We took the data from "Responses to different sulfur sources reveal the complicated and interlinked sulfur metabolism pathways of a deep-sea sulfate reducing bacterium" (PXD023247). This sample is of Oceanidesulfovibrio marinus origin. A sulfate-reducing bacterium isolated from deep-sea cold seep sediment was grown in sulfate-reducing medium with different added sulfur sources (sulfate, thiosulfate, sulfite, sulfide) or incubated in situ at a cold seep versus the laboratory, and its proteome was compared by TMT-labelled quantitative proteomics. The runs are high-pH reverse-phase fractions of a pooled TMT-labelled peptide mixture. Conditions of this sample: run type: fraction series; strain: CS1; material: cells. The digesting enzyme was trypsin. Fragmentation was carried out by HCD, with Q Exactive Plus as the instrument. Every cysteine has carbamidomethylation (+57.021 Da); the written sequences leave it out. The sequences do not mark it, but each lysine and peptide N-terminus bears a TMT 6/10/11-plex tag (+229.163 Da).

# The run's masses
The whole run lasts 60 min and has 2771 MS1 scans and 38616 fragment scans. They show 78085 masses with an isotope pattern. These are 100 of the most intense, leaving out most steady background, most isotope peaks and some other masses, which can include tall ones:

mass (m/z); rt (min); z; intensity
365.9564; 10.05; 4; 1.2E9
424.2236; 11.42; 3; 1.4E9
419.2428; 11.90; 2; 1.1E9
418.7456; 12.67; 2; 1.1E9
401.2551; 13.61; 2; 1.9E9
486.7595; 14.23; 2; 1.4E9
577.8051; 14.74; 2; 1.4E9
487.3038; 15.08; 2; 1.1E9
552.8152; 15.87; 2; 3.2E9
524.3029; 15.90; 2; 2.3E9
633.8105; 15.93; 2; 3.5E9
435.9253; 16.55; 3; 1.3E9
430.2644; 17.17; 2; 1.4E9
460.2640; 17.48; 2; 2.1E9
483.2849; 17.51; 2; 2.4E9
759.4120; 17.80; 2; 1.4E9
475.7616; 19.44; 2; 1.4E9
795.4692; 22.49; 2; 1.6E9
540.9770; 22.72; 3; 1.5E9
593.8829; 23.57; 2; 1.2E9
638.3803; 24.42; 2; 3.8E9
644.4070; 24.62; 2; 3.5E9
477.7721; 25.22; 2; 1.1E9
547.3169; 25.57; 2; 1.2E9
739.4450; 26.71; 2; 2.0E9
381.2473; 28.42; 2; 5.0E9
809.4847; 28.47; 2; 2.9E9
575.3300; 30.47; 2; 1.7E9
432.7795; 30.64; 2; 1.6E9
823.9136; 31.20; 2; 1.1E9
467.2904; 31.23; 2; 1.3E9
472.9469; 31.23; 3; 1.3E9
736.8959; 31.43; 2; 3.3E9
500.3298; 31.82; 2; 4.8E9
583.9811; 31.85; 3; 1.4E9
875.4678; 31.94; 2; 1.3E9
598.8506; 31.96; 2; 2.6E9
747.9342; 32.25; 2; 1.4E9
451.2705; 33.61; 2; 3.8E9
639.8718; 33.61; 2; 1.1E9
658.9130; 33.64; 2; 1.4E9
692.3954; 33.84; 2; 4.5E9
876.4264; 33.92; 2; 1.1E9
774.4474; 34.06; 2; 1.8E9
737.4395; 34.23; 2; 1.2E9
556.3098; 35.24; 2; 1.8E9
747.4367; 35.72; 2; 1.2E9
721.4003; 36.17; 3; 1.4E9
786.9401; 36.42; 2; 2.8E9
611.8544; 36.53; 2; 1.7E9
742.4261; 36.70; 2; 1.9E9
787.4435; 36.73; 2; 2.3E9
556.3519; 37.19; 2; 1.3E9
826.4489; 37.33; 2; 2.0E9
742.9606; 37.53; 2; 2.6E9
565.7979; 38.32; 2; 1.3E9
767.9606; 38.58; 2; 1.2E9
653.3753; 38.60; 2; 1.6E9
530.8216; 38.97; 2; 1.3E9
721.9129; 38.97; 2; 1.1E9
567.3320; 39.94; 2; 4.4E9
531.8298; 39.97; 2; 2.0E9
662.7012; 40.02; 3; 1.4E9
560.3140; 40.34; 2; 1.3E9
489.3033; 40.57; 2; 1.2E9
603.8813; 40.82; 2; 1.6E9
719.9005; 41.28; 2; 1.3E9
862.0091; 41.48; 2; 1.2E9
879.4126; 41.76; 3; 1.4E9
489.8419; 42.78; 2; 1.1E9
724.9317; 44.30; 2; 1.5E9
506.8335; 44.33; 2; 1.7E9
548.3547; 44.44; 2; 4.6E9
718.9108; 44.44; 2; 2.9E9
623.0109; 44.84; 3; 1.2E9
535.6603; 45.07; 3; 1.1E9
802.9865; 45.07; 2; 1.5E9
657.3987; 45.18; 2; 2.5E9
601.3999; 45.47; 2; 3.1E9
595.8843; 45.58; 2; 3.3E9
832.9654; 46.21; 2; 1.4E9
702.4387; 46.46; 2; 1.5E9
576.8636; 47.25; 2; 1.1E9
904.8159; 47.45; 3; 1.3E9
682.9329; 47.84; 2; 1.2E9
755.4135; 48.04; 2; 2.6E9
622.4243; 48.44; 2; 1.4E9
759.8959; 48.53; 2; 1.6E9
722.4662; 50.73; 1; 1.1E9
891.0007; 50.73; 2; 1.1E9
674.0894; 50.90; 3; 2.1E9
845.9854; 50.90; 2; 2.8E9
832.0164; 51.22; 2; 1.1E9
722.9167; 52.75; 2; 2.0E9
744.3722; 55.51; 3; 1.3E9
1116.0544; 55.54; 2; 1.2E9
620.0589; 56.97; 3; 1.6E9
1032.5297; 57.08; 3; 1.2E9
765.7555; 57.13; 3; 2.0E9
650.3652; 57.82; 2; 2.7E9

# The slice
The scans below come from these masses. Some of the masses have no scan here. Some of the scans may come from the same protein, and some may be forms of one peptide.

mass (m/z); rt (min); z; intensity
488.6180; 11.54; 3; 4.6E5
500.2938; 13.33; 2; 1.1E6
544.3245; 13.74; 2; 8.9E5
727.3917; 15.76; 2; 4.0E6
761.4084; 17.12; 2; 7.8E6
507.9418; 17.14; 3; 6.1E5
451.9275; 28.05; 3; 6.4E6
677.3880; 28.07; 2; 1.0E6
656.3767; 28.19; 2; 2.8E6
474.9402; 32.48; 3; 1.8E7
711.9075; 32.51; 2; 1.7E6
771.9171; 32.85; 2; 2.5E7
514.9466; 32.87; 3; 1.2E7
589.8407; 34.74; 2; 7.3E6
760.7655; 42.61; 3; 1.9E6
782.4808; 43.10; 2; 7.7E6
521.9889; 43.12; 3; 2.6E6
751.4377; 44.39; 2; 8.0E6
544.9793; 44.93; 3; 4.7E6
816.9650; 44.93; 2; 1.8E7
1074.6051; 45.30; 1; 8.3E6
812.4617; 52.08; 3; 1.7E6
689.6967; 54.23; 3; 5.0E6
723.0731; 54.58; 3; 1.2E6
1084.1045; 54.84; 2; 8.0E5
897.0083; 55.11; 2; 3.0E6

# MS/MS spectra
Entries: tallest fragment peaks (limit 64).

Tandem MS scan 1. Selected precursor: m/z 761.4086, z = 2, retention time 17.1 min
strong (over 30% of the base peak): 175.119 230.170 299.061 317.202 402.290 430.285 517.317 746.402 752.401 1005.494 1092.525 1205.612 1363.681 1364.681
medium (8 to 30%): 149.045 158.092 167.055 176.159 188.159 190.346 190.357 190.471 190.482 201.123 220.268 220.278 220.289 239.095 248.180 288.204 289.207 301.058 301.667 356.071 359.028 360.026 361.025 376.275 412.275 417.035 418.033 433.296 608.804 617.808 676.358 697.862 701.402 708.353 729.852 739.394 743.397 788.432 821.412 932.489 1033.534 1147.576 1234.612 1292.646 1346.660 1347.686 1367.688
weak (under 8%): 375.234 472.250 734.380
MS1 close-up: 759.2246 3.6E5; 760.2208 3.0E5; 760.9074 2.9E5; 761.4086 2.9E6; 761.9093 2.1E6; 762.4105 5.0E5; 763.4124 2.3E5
Rank 1: SISPSSSGTNSIR [99%]
Source protein: Outer membrane protein beta-barrel domain-containing protein (DQK91_20350, A0A6P1ZB64)
Matched peaks:
158.092	y1-NH3
175.119	y1
201.123	IS internal
230.170	whole tag
288.204	y2
289.207	a1
317.202	b1
375.234	y3
402.290	a2
412.275	b2-H2O
430.285	b2
472.250	y4-NH3
517.317	b3
701.402	b5
734.380	y7
752.401	precursor-H2O^2
788.432	b6
821.412	y8
932.489	b8
1005.494	y10
1033.534	b9
1092.525	y11
1147.576	b10
1205.612	y12
1234.612	b11
1347.686	b12

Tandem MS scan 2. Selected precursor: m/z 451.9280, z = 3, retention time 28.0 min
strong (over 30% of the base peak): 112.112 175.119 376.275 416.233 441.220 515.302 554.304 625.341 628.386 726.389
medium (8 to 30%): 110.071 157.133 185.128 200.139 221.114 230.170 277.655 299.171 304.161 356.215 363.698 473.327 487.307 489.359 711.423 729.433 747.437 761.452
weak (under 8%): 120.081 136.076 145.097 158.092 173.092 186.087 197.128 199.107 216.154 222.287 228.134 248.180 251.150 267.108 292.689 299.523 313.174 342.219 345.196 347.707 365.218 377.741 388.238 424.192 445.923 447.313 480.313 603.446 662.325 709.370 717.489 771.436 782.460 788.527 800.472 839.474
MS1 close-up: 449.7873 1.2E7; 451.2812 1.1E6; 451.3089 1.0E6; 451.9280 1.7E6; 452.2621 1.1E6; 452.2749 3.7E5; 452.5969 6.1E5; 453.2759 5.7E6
Rank 1: N[Deamidated]AVLTALHER [99%]
Source protein: Nitroreductase family protein (E8L03_16535, A0ABX6NIN8)
Matched peaks:
110.071	imm(H)
145.097	TA-CO internal
157.133	AL-CO internal
158.092	y1-NH3
173.092	TA internal
175.119	y1
185.128	AL internal
221.114	y3^2
230.170	whole tag
251.150	LH internal
267.108	HE internal
277.655	y4^2
304.161	y2
313.174	y5^2
345.196	b1
363.698	y6^2
388.238	a2
416.233	b2
424.192	y3-NH3
441.220	y3
445.923	precursor-H2O^3
487.307	a3
515.302	b3
554.304	y4
625.341	y5
628.386	b4
711.423	b5-H2O
726.389	y6
729.433	b5
782.460	b6-H2O
800.472	b6
839.474	y7

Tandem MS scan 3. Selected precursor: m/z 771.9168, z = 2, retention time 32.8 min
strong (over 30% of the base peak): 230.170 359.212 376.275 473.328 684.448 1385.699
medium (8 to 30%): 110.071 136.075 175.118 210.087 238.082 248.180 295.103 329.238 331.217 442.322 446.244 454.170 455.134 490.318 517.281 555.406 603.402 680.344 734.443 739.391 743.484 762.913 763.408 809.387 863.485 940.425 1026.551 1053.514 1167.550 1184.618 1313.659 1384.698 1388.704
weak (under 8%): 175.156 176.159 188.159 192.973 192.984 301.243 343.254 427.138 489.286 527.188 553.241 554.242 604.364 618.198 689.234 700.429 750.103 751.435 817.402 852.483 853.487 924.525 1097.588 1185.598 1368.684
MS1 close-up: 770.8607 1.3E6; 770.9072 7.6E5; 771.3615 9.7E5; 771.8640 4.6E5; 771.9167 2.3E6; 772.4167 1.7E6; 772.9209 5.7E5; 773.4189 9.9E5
Rank 1: ESAYEMLNK [99%]
Source protein: DUF853 family protein (E8L03_16895, A0ABX6NJV7)
Matched peaks:
136.075	imm(Y)
230.170	whole tag
331.217	a1
359.212	b1
376.275	y1
446.244	b2
489.286	a3
490.318	y2
517.281	b3
603.402	y3
680.344	b4
734.443	y4
762.913	precursor-H2O^2
763.408	precursor-NH3^2
809.387	b5
863.485	y5
940.425	b6
1026.551	y6
1053.514	b7
1097.588	y7
1167.550	b8
1184.618	y8

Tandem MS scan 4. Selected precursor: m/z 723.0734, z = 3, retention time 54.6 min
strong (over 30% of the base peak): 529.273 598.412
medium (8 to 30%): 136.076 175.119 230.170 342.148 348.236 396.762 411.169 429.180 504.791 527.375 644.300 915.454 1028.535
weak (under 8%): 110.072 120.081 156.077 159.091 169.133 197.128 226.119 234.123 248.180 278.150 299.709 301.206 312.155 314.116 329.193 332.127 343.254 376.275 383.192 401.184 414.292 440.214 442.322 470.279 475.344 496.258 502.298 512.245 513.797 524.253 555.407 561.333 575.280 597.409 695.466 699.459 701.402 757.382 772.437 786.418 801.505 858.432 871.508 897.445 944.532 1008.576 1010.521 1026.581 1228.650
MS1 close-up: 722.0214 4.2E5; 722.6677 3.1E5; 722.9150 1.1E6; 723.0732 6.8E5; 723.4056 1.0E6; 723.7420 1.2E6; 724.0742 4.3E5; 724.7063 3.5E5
Rank 1: ALIAPPM[Oxidation]SLLGTLDPQER [99%]
Source protein: DUF853 family protein (E8L03_16895, A0ABX6NJV7)
Matched peaks:
175.119	y1
226.119	PQ internal
230.170	whole tag
301.206	b1
314.116	PM[Oxidation]S-H2O internal
332.127	PM[Oxidation]S internal
342.148	PPM[Oxidation] internal
414.292	b2
429.180	PPM[Oxidation]S internal
512.245	y4-NH3
527.375	b3
529.273	y4
598.412	b4
644.300	y5
695.466	b5
757.382	y6
858.432	y7
897.445	y8-H2O
915.454	y8
1008.576	b8-H2O
1010.521	y9-H2O
1026.581	b8
1028.535	y9
1228.650	y11

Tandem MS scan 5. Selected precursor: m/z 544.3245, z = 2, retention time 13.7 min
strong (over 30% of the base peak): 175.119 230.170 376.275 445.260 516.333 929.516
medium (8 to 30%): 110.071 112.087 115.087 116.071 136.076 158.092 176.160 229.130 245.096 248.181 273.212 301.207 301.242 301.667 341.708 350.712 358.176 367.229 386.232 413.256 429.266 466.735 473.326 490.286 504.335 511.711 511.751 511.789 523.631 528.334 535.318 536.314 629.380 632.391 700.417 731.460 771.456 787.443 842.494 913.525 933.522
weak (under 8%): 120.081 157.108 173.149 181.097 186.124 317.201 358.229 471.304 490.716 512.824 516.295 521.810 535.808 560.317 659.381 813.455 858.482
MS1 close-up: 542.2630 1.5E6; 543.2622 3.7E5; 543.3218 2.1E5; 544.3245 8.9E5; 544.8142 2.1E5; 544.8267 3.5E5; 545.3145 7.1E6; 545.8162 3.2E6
Rank 1: AGAVTAAAAR [99%]
Source protein: Cobyric acid synthase (cobQ, A0A6P1ZC27)
Matched peaks:
112.087	imm(R-NH3)
157.108	y1-H2O
158.092	y1-NH3
175.119	y1
229.130	y2-NH3
230.170	whole tag
273.212	a1
301.207	b1
358.229	b2
429.266	b3
528.334	b4
535.318	precursor-H2O^2
535.808	precursor-NH3^2
560.317	y6
629.380	b5
659.381	y7
700.417	b6
771.456	b7
787.443	y9
842.494	b8
913.525	b9

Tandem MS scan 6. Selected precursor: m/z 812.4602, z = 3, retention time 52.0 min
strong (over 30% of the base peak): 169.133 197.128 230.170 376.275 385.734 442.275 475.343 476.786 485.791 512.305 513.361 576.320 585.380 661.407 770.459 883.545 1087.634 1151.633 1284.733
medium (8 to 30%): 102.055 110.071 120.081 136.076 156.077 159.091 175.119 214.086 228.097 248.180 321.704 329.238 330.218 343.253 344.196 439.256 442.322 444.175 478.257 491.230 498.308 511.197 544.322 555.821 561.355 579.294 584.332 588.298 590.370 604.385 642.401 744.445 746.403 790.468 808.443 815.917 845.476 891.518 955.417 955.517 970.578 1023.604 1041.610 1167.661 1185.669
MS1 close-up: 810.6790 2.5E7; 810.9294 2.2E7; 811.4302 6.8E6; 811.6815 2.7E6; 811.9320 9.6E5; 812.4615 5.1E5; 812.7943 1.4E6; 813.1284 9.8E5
Rank 1: VIAEQLSASGVPVFM[Oxidation]ADVK [99%]
Source protein: DUF853 family protein (E8L03_16895, A0ABX6NJV7)
Matched peaks:
102.055	imm(E)
120.081	imm(F)
169.133	VP-CO internal
197.128	VP internal
230.170	whole tag
329.238	b1
344.196	PVF internal
376.275	y1
442.322	b2
475.343	y2
478.257	y6^2
491.230	PVFM[Oxidation] internal
513.361	b3
544.322	y8-CH4SO^2
576.320	y8^2
590.370	y3
642.401	b4
661.407	y4
744.445	y5-CH4SO
770.459	b5
808.443	y5
883.545	b6
891.518	y6-CH4SO
955.517	y6
970.578	b7
1023.604	b8-H2O
1041.610	b8
1087.634	y8-CH4SO
1151.633	y8
1167.661	b10-H2O
1185.669	b10
1284.733	b11

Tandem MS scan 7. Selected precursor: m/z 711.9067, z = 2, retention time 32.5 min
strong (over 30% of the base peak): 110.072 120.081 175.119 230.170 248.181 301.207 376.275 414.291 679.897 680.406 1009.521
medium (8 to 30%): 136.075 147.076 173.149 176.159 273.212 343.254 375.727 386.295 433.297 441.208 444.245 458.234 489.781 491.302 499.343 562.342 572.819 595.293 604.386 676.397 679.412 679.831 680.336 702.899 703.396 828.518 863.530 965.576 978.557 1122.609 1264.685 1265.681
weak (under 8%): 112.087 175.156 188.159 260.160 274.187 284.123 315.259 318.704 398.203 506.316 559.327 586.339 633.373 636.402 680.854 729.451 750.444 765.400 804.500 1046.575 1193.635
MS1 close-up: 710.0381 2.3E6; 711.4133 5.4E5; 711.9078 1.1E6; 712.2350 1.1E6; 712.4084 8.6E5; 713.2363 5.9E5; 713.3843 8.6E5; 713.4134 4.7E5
Rank 1: ALPFAVHPGER [99%]
Source protein: Uncharacterized protein (DQK91_12710, A0A6P1ZFS1)
Matched peaks:
110.072	imm(H)
112.087	imm(R-NH3)
120.081	imm(F)
175.119	y1
230.170	whole tag
273.212	a1
284.123	PGE internal
301.207	b1
386.295	a2
414.291	b2
441.208	y4-NH3
458.234	y4
595.293	y5
702.899	precursor-H2O^2
703.396	precursor-NH3^2
729.451	b5
765.400	y7
828.518	b6
965.576	b7
1009.521	y9
1122.609	y10

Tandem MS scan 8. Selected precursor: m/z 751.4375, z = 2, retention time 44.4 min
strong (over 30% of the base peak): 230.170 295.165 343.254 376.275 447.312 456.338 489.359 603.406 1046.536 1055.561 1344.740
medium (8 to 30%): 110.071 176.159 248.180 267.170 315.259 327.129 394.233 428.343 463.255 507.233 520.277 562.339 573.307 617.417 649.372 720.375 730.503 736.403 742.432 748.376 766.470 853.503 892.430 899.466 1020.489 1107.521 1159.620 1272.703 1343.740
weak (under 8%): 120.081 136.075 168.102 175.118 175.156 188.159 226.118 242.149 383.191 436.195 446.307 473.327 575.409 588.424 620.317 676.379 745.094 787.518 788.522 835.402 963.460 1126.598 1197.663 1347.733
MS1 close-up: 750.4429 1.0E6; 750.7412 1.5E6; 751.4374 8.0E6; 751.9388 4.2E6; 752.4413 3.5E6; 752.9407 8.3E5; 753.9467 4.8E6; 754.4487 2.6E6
Rank 1: LLFYSSDAK [99%]
Source protein: Outer membrane protein beta-barrel domain-containing protein (DQK91_20350, A0A6P1ZB64)
Matched peaks:
120.081	imm(F)
136.075	imm(Y)
230.170	whole tag
315.259	a1
343.254	b1
376.275	y1
428.343	a2
447.312	y2
456.338	b2
562.339	y3
575.409	a3
603.406	b3
649.372	y4
736.403	y5
742.432	precursor-H2O^2
766.470	b4
853.503	b5
899.466	y6
1046.536	y7
1055.561	b7
1126.598	b8
1159.620	y8

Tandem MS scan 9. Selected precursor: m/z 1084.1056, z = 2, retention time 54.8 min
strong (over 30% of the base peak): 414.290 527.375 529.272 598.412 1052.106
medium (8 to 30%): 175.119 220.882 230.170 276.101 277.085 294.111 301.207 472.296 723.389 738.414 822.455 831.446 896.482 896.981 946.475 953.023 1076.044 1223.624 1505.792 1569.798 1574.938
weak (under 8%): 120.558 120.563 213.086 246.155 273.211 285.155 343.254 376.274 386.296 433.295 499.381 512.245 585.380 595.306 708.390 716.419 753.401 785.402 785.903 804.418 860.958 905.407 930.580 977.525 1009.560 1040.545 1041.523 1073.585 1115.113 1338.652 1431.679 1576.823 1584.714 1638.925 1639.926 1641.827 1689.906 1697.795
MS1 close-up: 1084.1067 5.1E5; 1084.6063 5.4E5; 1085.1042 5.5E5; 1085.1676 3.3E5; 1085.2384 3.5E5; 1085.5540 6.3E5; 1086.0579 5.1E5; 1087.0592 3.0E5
The same neutral mass as scan 4, at another charge and at about the same time. Recurring here: that scan's b1, b2, b3, b4, y1 and y4.
Rank 1: ALIAPPM[Oxidation]SLLGTLDPQER [90%]
Source protein: DUF853 family protein (E8L03_16895, A0ABX6NJV7)
Matched peaks:
175.119	y1
213.086	DP internal
230.170	whole tag
273.211	a1
301.207	b1
386.296	a2
414.290	b2
499.381	a3
512.245	y4-NH3
527.375	b3
529.272	y4
598.412	b4
753.401	y14-CH4SO^2
785.402	y14^2
785.903	y14^2 M+1
1052.106	precursor-CH4SO^2
1505.792	y14-CH4SO
1569.798	y14
1574.938	b14-CH4SO
1576.823	y15-CH4SO
1638.925	b14
1639.926	b14 M+1
1689.906	y16-CH4SO
Apparently also in the isolation window: LEIMDDLEQDTVSIYR (2+), giving b2 472.296, b3 585.380, b4 716.419, y6 738.414, b5 831.446, b6 946.475, y10 1223.624, y11 1338.652, b10 1431.679, y13 1584.714, y14 1697.795

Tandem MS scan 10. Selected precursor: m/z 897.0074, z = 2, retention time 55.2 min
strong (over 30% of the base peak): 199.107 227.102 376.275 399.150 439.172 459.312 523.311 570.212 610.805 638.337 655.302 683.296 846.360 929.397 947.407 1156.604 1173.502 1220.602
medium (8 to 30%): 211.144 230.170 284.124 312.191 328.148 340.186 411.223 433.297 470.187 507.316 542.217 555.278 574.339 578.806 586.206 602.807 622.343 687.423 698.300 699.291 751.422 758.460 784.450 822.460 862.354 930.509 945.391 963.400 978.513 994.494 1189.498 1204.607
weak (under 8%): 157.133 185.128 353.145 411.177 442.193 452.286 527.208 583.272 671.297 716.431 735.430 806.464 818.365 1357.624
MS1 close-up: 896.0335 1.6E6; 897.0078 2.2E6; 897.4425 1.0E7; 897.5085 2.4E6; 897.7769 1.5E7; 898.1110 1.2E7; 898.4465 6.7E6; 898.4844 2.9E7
Rank 1: unassigned

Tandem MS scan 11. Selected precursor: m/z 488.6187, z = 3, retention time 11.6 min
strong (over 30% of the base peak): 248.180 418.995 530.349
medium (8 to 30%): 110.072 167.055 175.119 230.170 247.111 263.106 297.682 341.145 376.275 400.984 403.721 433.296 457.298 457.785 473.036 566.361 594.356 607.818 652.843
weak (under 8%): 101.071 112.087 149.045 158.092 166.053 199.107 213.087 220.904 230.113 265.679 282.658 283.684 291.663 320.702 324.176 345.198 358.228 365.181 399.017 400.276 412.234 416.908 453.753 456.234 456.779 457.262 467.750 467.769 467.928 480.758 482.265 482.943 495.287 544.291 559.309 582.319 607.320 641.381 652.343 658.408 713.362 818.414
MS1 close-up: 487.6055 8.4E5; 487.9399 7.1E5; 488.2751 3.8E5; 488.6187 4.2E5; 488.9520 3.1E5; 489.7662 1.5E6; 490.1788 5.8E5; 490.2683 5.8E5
Rank 1: AVGHPDQPGK [99%]
Source protein: Nitroreductase family protein (E8L03_16535, A0ABX6NIN8)
Matched peaks:
101.071	imm(Q)
110.072	imm(H)
230.170	whole tag
265.679	y3^2
297.682	b4^2
341.145	PDQ internal
376.275	y1
400.276	b2
403.721	b6^2
433.296	y2
457.298	b3
467.750	b7^2
482.943	precursor-NH3^3
530.349	y3
566.361	a4
582.319	y9^2
594.356	b4
641.381	y4-NH3
658.408	y4

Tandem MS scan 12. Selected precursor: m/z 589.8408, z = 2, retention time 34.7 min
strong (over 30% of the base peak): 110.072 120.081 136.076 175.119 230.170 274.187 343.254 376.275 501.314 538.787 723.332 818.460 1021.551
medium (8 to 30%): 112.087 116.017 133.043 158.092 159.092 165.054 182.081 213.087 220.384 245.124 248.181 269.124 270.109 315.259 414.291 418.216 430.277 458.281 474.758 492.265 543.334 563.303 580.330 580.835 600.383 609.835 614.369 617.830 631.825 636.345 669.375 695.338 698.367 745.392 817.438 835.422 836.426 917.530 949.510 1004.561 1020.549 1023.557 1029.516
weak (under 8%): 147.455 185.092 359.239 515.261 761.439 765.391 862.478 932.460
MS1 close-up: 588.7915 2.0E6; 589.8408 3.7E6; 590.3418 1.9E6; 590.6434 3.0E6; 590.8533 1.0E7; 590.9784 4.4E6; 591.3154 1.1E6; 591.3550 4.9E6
Rank 1: LAEAFGVSR [99%]
Source protein: FadR family transcriptional regulator (E8L03_04115, A0ABX6NED0)
Matched peaks:
112.087	imm(R-NH3)
120.081	imm(F)
158.092	y1-NH3
175.119	y1
230.170	whole tag
245.124	y2-NH3
315.259	a1
343.254	b1
414.291	b2
543.334	b3
580.835	precursor-H2O^2
614.369	b4
636.345	y6
761.439	b5
765.391	y7
818.460	b6
836.426	y8
917.530	b7
1004.561	b8

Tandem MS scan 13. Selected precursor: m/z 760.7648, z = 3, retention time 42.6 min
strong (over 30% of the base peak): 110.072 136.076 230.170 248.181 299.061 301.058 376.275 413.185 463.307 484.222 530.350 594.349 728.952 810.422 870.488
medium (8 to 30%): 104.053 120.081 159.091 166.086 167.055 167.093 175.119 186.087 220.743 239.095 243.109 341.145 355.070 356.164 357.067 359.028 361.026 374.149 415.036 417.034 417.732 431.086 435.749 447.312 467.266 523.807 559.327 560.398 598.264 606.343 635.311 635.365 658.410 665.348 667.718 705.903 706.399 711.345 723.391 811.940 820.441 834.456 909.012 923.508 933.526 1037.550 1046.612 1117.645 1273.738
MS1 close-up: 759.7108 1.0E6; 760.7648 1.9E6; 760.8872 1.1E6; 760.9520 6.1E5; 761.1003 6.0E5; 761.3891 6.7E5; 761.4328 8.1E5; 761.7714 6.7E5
Against scan 11, this peptide measures about 816.44 Da heavier. The peaks in common include that scan's y1, y3 and y4. Shifted by that mass, divided by the ion's charge: scan 11's b3 to 1273.738 (b10 here), b4^2 to 705.903 (b11^2 here), b6^2 to 811.940 (b13^2 here).
Rank 1: YELQAVLAVGHPDQPGK [98%]
Source protein: Nitroreductase family protein (E8L03_16535, A0ABX6NIN8)
Matched peaks:
110.072	imm(H)
136.076	imm(Y)
230.170	whole tag
341.145	PDQ internal
376.275	y1
435.749	y6^2
530.350	y3
635.365	b3
658.410	y4
705.903	b11^2
706.399	b11^2 M+1
811.940	b13^2
834.456	b5
870.488	y6
933.526	b6
1046.612	b7
1117.645	b8
1273.738	b10

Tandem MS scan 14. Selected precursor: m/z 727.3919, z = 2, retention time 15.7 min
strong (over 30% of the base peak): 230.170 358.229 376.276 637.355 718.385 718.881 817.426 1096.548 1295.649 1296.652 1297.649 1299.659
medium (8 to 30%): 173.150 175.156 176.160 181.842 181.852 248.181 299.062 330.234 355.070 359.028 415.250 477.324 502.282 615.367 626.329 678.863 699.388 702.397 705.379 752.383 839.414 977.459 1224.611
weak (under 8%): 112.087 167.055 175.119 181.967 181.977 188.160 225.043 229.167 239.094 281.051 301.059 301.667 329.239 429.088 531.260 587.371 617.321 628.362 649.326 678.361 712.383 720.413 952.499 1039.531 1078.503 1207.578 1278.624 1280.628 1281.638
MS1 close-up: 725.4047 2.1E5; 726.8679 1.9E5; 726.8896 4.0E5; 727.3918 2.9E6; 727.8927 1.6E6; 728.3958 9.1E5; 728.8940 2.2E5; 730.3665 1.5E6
Rank 1: QGSLSDCTK [99%]
Source protein: Nitroreductase family protein (E8L03_16535, A0ABX6NIN8)
Matched peaks:
230.170	whole tag
330.234	a1
358.229	b1
376.276	y1
415.250	b2
477.324	y2
502.282	b3
587.371	a4
615.367	b4
637.355	y3
702.397	b5
718.385	precursor-H2O^2
718.881	precursor-NH3^2
752.383	y4
817.426	b6
839.414	y5
952.499	y6
977.459	b7
1039.531	y7
1078.503	b8
1096.548	y8

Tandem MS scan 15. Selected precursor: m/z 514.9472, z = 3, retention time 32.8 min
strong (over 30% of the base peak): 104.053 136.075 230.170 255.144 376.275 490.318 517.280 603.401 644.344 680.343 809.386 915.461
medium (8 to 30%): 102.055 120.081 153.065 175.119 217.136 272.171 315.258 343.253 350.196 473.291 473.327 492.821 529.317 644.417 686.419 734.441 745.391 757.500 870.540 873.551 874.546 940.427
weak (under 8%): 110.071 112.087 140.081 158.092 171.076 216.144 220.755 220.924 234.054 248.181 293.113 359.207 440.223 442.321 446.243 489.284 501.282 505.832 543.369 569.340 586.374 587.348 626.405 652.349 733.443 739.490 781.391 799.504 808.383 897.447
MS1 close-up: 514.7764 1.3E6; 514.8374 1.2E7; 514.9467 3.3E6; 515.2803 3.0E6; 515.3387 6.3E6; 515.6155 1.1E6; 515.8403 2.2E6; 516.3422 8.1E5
Same neutral mass as scan 3, at another charge and at about the same time. Recurring here: scan 3's b3, b4, b5, b6, y1, y2, y3 and y4.
Rank 1: ESAYEMLNK [99%]
Source protein: DUF853 family protein (E8L03_16895, A0ABX6NJV7)
Matched peaks:
102.055	imm(E)
104.053	imm(M)
136.075	imm(Y)
230.170	whole tag
293.113	YE internal
359.207	b1
376.275	y1
446.243	b2
473.291	y2-NH3
489.284	a3
490.318	y2
517.280	b3
586.374	y3-NH3
603.401	y3
652.349	a4
680.343	b4
734.441	y4
781.391	a5
809.386	b5
940.427	b6
Apparently also in the isolation window: LVTTLPR (2+), giving y1 175.119, y2 272.171, b2 442.321, b3 543.369, y5 587.348, b4 644.417, y6 686.419, b5 757.500

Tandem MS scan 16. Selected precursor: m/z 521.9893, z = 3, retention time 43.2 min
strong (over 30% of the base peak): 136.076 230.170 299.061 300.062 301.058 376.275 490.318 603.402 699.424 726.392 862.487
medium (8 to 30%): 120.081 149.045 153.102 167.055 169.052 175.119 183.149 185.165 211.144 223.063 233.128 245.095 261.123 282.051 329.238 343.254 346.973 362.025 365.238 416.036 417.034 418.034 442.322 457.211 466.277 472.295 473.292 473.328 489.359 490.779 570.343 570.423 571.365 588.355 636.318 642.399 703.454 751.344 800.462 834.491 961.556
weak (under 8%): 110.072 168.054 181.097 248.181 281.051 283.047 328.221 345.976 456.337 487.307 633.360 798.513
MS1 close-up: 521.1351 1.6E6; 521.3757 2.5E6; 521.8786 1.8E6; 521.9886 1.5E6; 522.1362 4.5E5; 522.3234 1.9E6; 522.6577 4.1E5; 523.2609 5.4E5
Rank 1: ELVAGYVLNK [98%]
Source protein: Cobyric acid synthase (cobQ, A0A6P1ZC27)
Matched peaks:
136.076	imm(Y)
230.170	whole tag
376.275	y1
472.295	b2
473.292	y2-NH3
490.318	y2
571.365	b3
603.402	y3
642.399	b4
699.424	b5
834.491	a6
862.487	b6
961.556	b7

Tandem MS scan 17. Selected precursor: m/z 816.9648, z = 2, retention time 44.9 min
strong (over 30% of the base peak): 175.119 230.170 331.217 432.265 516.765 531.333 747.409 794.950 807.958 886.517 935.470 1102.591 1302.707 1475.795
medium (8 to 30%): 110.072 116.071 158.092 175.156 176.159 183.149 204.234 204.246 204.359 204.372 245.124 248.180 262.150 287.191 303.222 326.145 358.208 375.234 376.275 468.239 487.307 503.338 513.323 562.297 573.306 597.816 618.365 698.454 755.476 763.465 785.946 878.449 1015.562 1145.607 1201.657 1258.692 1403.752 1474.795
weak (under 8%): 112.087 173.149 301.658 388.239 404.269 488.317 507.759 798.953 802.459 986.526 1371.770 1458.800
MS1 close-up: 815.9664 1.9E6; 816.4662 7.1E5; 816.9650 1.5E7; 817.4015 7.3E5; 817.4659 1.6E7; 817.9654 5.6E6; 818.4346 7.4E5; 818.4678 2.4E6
Rank 1: TTVSEMGPLLLSR [99%]
Source protein: DUF853 family protein (E8L03_16895, A0ABX6NJV7)
Matched peaks:
112.087	imm(R-NH3)
158.092	y1-NH3
175.119	y1
230.170	whole tag
245.124	y2-NH3
262.150	y2
303.222	a1
331.217	b1
358.208	y3-NH3
375.234	y3
404.269	a2
432.265	b2
488.317	y4
503.338	a3
513.323	b3-H2O
531.333	b3
618.365	b4
698.454	y6
747.409	b5
755.476	y7
807.958	precursor-H2O^2
878.449	b6
886.517	y8
935.470	b7
1015.562	y9
1102.591	y10
1145.607	b9
1201.657	y11
1258.692	b10
1302.707	y12
1371.770	b11
1458.800	b12

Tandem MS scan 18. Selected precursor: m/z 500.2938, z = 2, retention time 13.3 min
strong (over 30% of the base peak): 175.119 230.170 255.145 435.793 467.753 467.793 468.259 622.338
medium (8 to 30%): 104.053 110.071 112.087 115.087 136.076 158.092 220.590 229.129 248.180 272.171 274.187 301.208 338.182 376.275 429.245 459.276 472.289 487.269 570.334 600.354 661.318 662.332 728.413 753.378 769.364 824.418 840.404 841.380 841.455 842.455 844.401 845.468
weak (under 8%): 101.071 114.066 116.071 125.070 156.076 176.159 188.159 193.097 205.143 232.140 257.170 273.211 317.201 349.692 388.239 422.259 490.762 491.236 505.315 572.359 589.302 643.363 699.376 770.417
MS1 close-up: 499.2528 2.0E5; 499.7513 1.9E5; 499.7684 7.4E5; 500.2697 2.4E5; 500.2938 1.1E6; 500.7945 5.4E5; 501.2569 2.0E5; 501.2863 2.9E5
Rank 1: AEGLQPR [99%]
Source protein: FadR family transcriptional regulator (E8L03_04115, A0ABX6NED0)
Matched peaks:
101.071	imm(Q)
112.087	imm(R-NH3)
158.092	y1-NH3
175.119	y1
230.170	whole tag
255.145	y2-NH3
272.171	y2
273.211	a1
301.208	b1
459.276	a3
487.269	b3
570.334	y5
572.359	a4
600.354	b4
699.376	y6
728.413	b5

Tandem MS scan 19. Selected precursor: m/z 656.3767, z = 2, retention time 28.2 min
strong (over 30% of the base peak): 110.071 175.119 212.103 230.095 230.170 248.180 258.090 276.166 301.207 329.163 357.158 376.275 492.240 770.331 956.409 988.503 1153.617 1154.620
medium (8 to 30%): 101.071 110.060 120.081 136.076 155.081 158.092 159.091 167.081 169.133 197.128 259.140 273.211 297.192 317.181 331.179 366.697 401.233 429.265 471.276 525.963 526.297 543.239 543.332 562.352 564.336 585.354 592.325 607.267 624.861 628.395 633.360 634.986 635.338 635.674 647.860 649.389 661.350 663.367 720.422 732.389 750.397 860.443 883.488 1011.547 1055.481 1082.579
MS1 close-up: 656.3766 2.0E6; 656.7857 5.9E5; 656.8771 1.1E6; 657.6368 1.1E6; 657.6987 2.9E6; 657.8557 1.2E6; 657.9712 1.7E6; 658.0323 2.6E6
Rank 1: AQYASWK [99%]
Source protein: Uncharacterized protein (DQK91_12710, A0A6P1ZFS1)
Matched peaks:
101.071	imm(Q)
136.076	imm(Y)
159.091	imm(W)
230.170	whole tag
273.211	a1
301.207	b1
376.275	y1
429.265	b2
562.352	y2
564.336	a3
592.325	b3
647.860	precursor-NH3^2
649.389	y3
663.367	b4
720.422	y4
732.389	b5-H2O
750.397	b5
883.488	y5
1011.547	y6

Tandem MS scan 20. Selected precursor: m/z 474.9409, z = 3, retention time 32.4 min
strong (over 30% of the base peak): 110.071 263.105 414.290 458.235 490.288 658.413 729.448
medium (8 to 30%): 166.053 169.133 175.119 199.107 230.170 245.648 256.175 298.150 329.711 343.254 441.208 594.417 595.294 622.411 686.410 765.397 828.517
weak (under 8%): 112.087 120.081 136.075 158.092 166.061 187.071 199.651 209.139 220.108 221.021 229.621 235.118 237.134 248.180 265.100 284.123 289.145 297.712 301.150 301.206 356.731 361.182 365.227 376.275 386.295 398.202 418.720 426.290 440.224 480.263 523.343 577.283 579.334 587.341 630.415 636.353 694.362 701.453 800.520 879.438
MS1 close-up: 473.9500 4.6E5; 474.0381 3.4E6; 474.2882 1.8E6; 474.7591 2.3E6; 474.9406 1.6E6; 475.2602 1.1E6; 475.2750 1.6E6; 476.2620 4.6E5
Same neutral mass as scan 7, in a different charge state and at about the same time. The peaks in common include scan 7's b1, b2, b5, b6, y1, y4, y5 and y7.
Rank 1: ALPFAVHPGER [99%]
Source protein: Uncharacterized protein (DQK91_12710, A0A6P1ZFS1)
Matched peaks:
110.071	imm(H)
112.087	imm(R-NH3)
120.081	imm(F)
158.092	y1-NH3
175.119	y1
187.071	GE internal
209.139	VH-CO internal
229.621	y4^2
230.170	whole tag
235.118	HP internal
237.134	VH internal
284.123	PGE internal
289.145	y5-H2O^2
298.150	y5^2
301.206	b1
361.182	y3
386.295	a2
414.290	b2
440.224	y4-H2O
441.208	y4-NH3
458.235	y4
577.283	y5-H2O
595.294	y5
630.415	a4
658.413	b4
694.362	y6
701.453	a5
729.448	b5
765.397	y7
800.520	a6
828.517	b6

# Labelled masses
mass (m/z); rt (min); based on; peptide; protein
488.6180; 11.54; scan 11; AVGHPDQPGK; Nitroreductase family protein (A0ABX6NIN8)
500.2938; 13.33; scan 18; AEGLQPR; FadR family transcriptional regulator (A0ABX6NED0)
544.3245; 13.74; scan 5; AGAVTAAAAR; cobQ
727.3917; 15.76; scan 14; QGSLSDCTK; Nitroreductase family protein (A0ABX6NIN8)
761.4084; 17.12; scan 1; SISPSSSGTNSIR; Outer membrane protein beta-barrel domain-containing protein (A0A6P1ZB64)
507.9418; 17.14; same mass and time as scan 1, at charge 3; SISPSSSGTNSIR; Outer membrane protein beta-barrel domain-containing protein (A0A6P1ZB64)
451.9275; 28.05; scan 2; N[Deamidated]AVLTALHER; Nitroreductase family protein (A0ABX6NIN8)
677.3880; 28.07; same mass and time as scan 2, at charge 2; N[Deamidated]AVLTALHER; Nitroreductase family protein (A0ABX6NIN8)
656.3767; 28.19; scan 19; AQYASWK; Uncharacterized protein (A0A6P1ZFS1)
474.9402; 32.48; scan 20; ALPFAVHPGER; Uncharacterized protein (A0A6P1ZFS1)
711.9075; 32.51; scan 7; ALPFAVHPGER; Uncharacterized protein (A0A6P1ZFS1)
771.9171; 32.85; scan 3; ESAYEMLNK; DUF853 family protein (A0ABX6NJV7)
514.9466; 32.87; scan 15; ESAYEMLNK; DUF853 family protein (A0ABX6NJV7)
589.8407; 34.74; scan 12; LAEAFGVSR; FadR family transcriptional regulator (A0ABX6NED0)
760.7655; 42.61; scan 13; YELQAVLAVGHPDQPGK; Nitroreductase family protein (A0ABX6NIN8)
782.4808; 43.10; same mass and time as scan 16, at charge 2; ELVAGYVLNK; cobQ
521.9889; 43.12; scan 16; ELVAGYVLNK; cobQ
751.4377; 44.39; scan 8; LLFYSSDAK; Outer membrane protein beta-barrel domain-containing protein (A0A6P1ZB64)
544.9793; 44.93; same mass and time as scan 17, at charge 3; TTVSEMGPLLLSR; DUF853 family protein (A0ABX6NJV7)
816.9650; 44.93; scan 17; TTVSEMGPLLLSR; DUF853 family protein (A0ABX6NJV7)
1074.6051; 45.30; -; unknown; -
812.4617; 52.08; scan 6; VIAEQLSASGVPVFM[Oxidation]ADVK; DUF853 family protein (A0ABX6NJV7)
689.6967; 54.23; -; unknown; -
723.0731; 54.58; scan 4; ALIAPPM[Oxidation]SLLGTLDPQER; DUF853 family protein (A0ABX6NJV7)
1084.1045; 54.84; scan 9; ALIAPPM[Oxidation]SLLGTLDPQER; DUF853 family protein (A0ABX6NJV7)
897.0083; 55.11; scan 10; unknown; -

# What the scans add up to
- Scans 1 and 8: 2 peptides of Outer membrane protein beta-barrel domain-containing protein (DQK91_20350, A0A6P1ZB64). These scans cover residues 125-133 and 316-328 of its 416 residues.
- Scans 2, 11, 13 and 14: 4 peptides of Nitroreductase family protein (E8L03_16535, A0ABX6NIN8). These scans cover residues 7-16, 63-71 and 144-160 of its 174 residues.
- Scans 3, 4, 6, 9, 15 and 17: 4 peptides of DUF853 family protein (E8L03_16895, A0ABX6NJV7). These scans cover residues 44-62, 112-124, 380-397 and 417-425 of its 491 residues.
- Scans 5 and 16: 2 peptides of Cobyric acid synthase (cobQ, A0A6P1ZC27). These scans cover residues 183-192 and 317-326 of its 504 residues.
- Scans 7, 19 and 20: 2 peptides of Uncharacterized protein (DQK91_12710, A0A6P1ZFS1). These scans cover residues 29-35 and 43-53 of its 79 residues.
- Scans 12 and 18: 2 peptides of FadR family transcriptional regulator (E8L03_04115, A0ABX6NED0). These scans cover residues 44-52 and 184-190 of its 234 residues.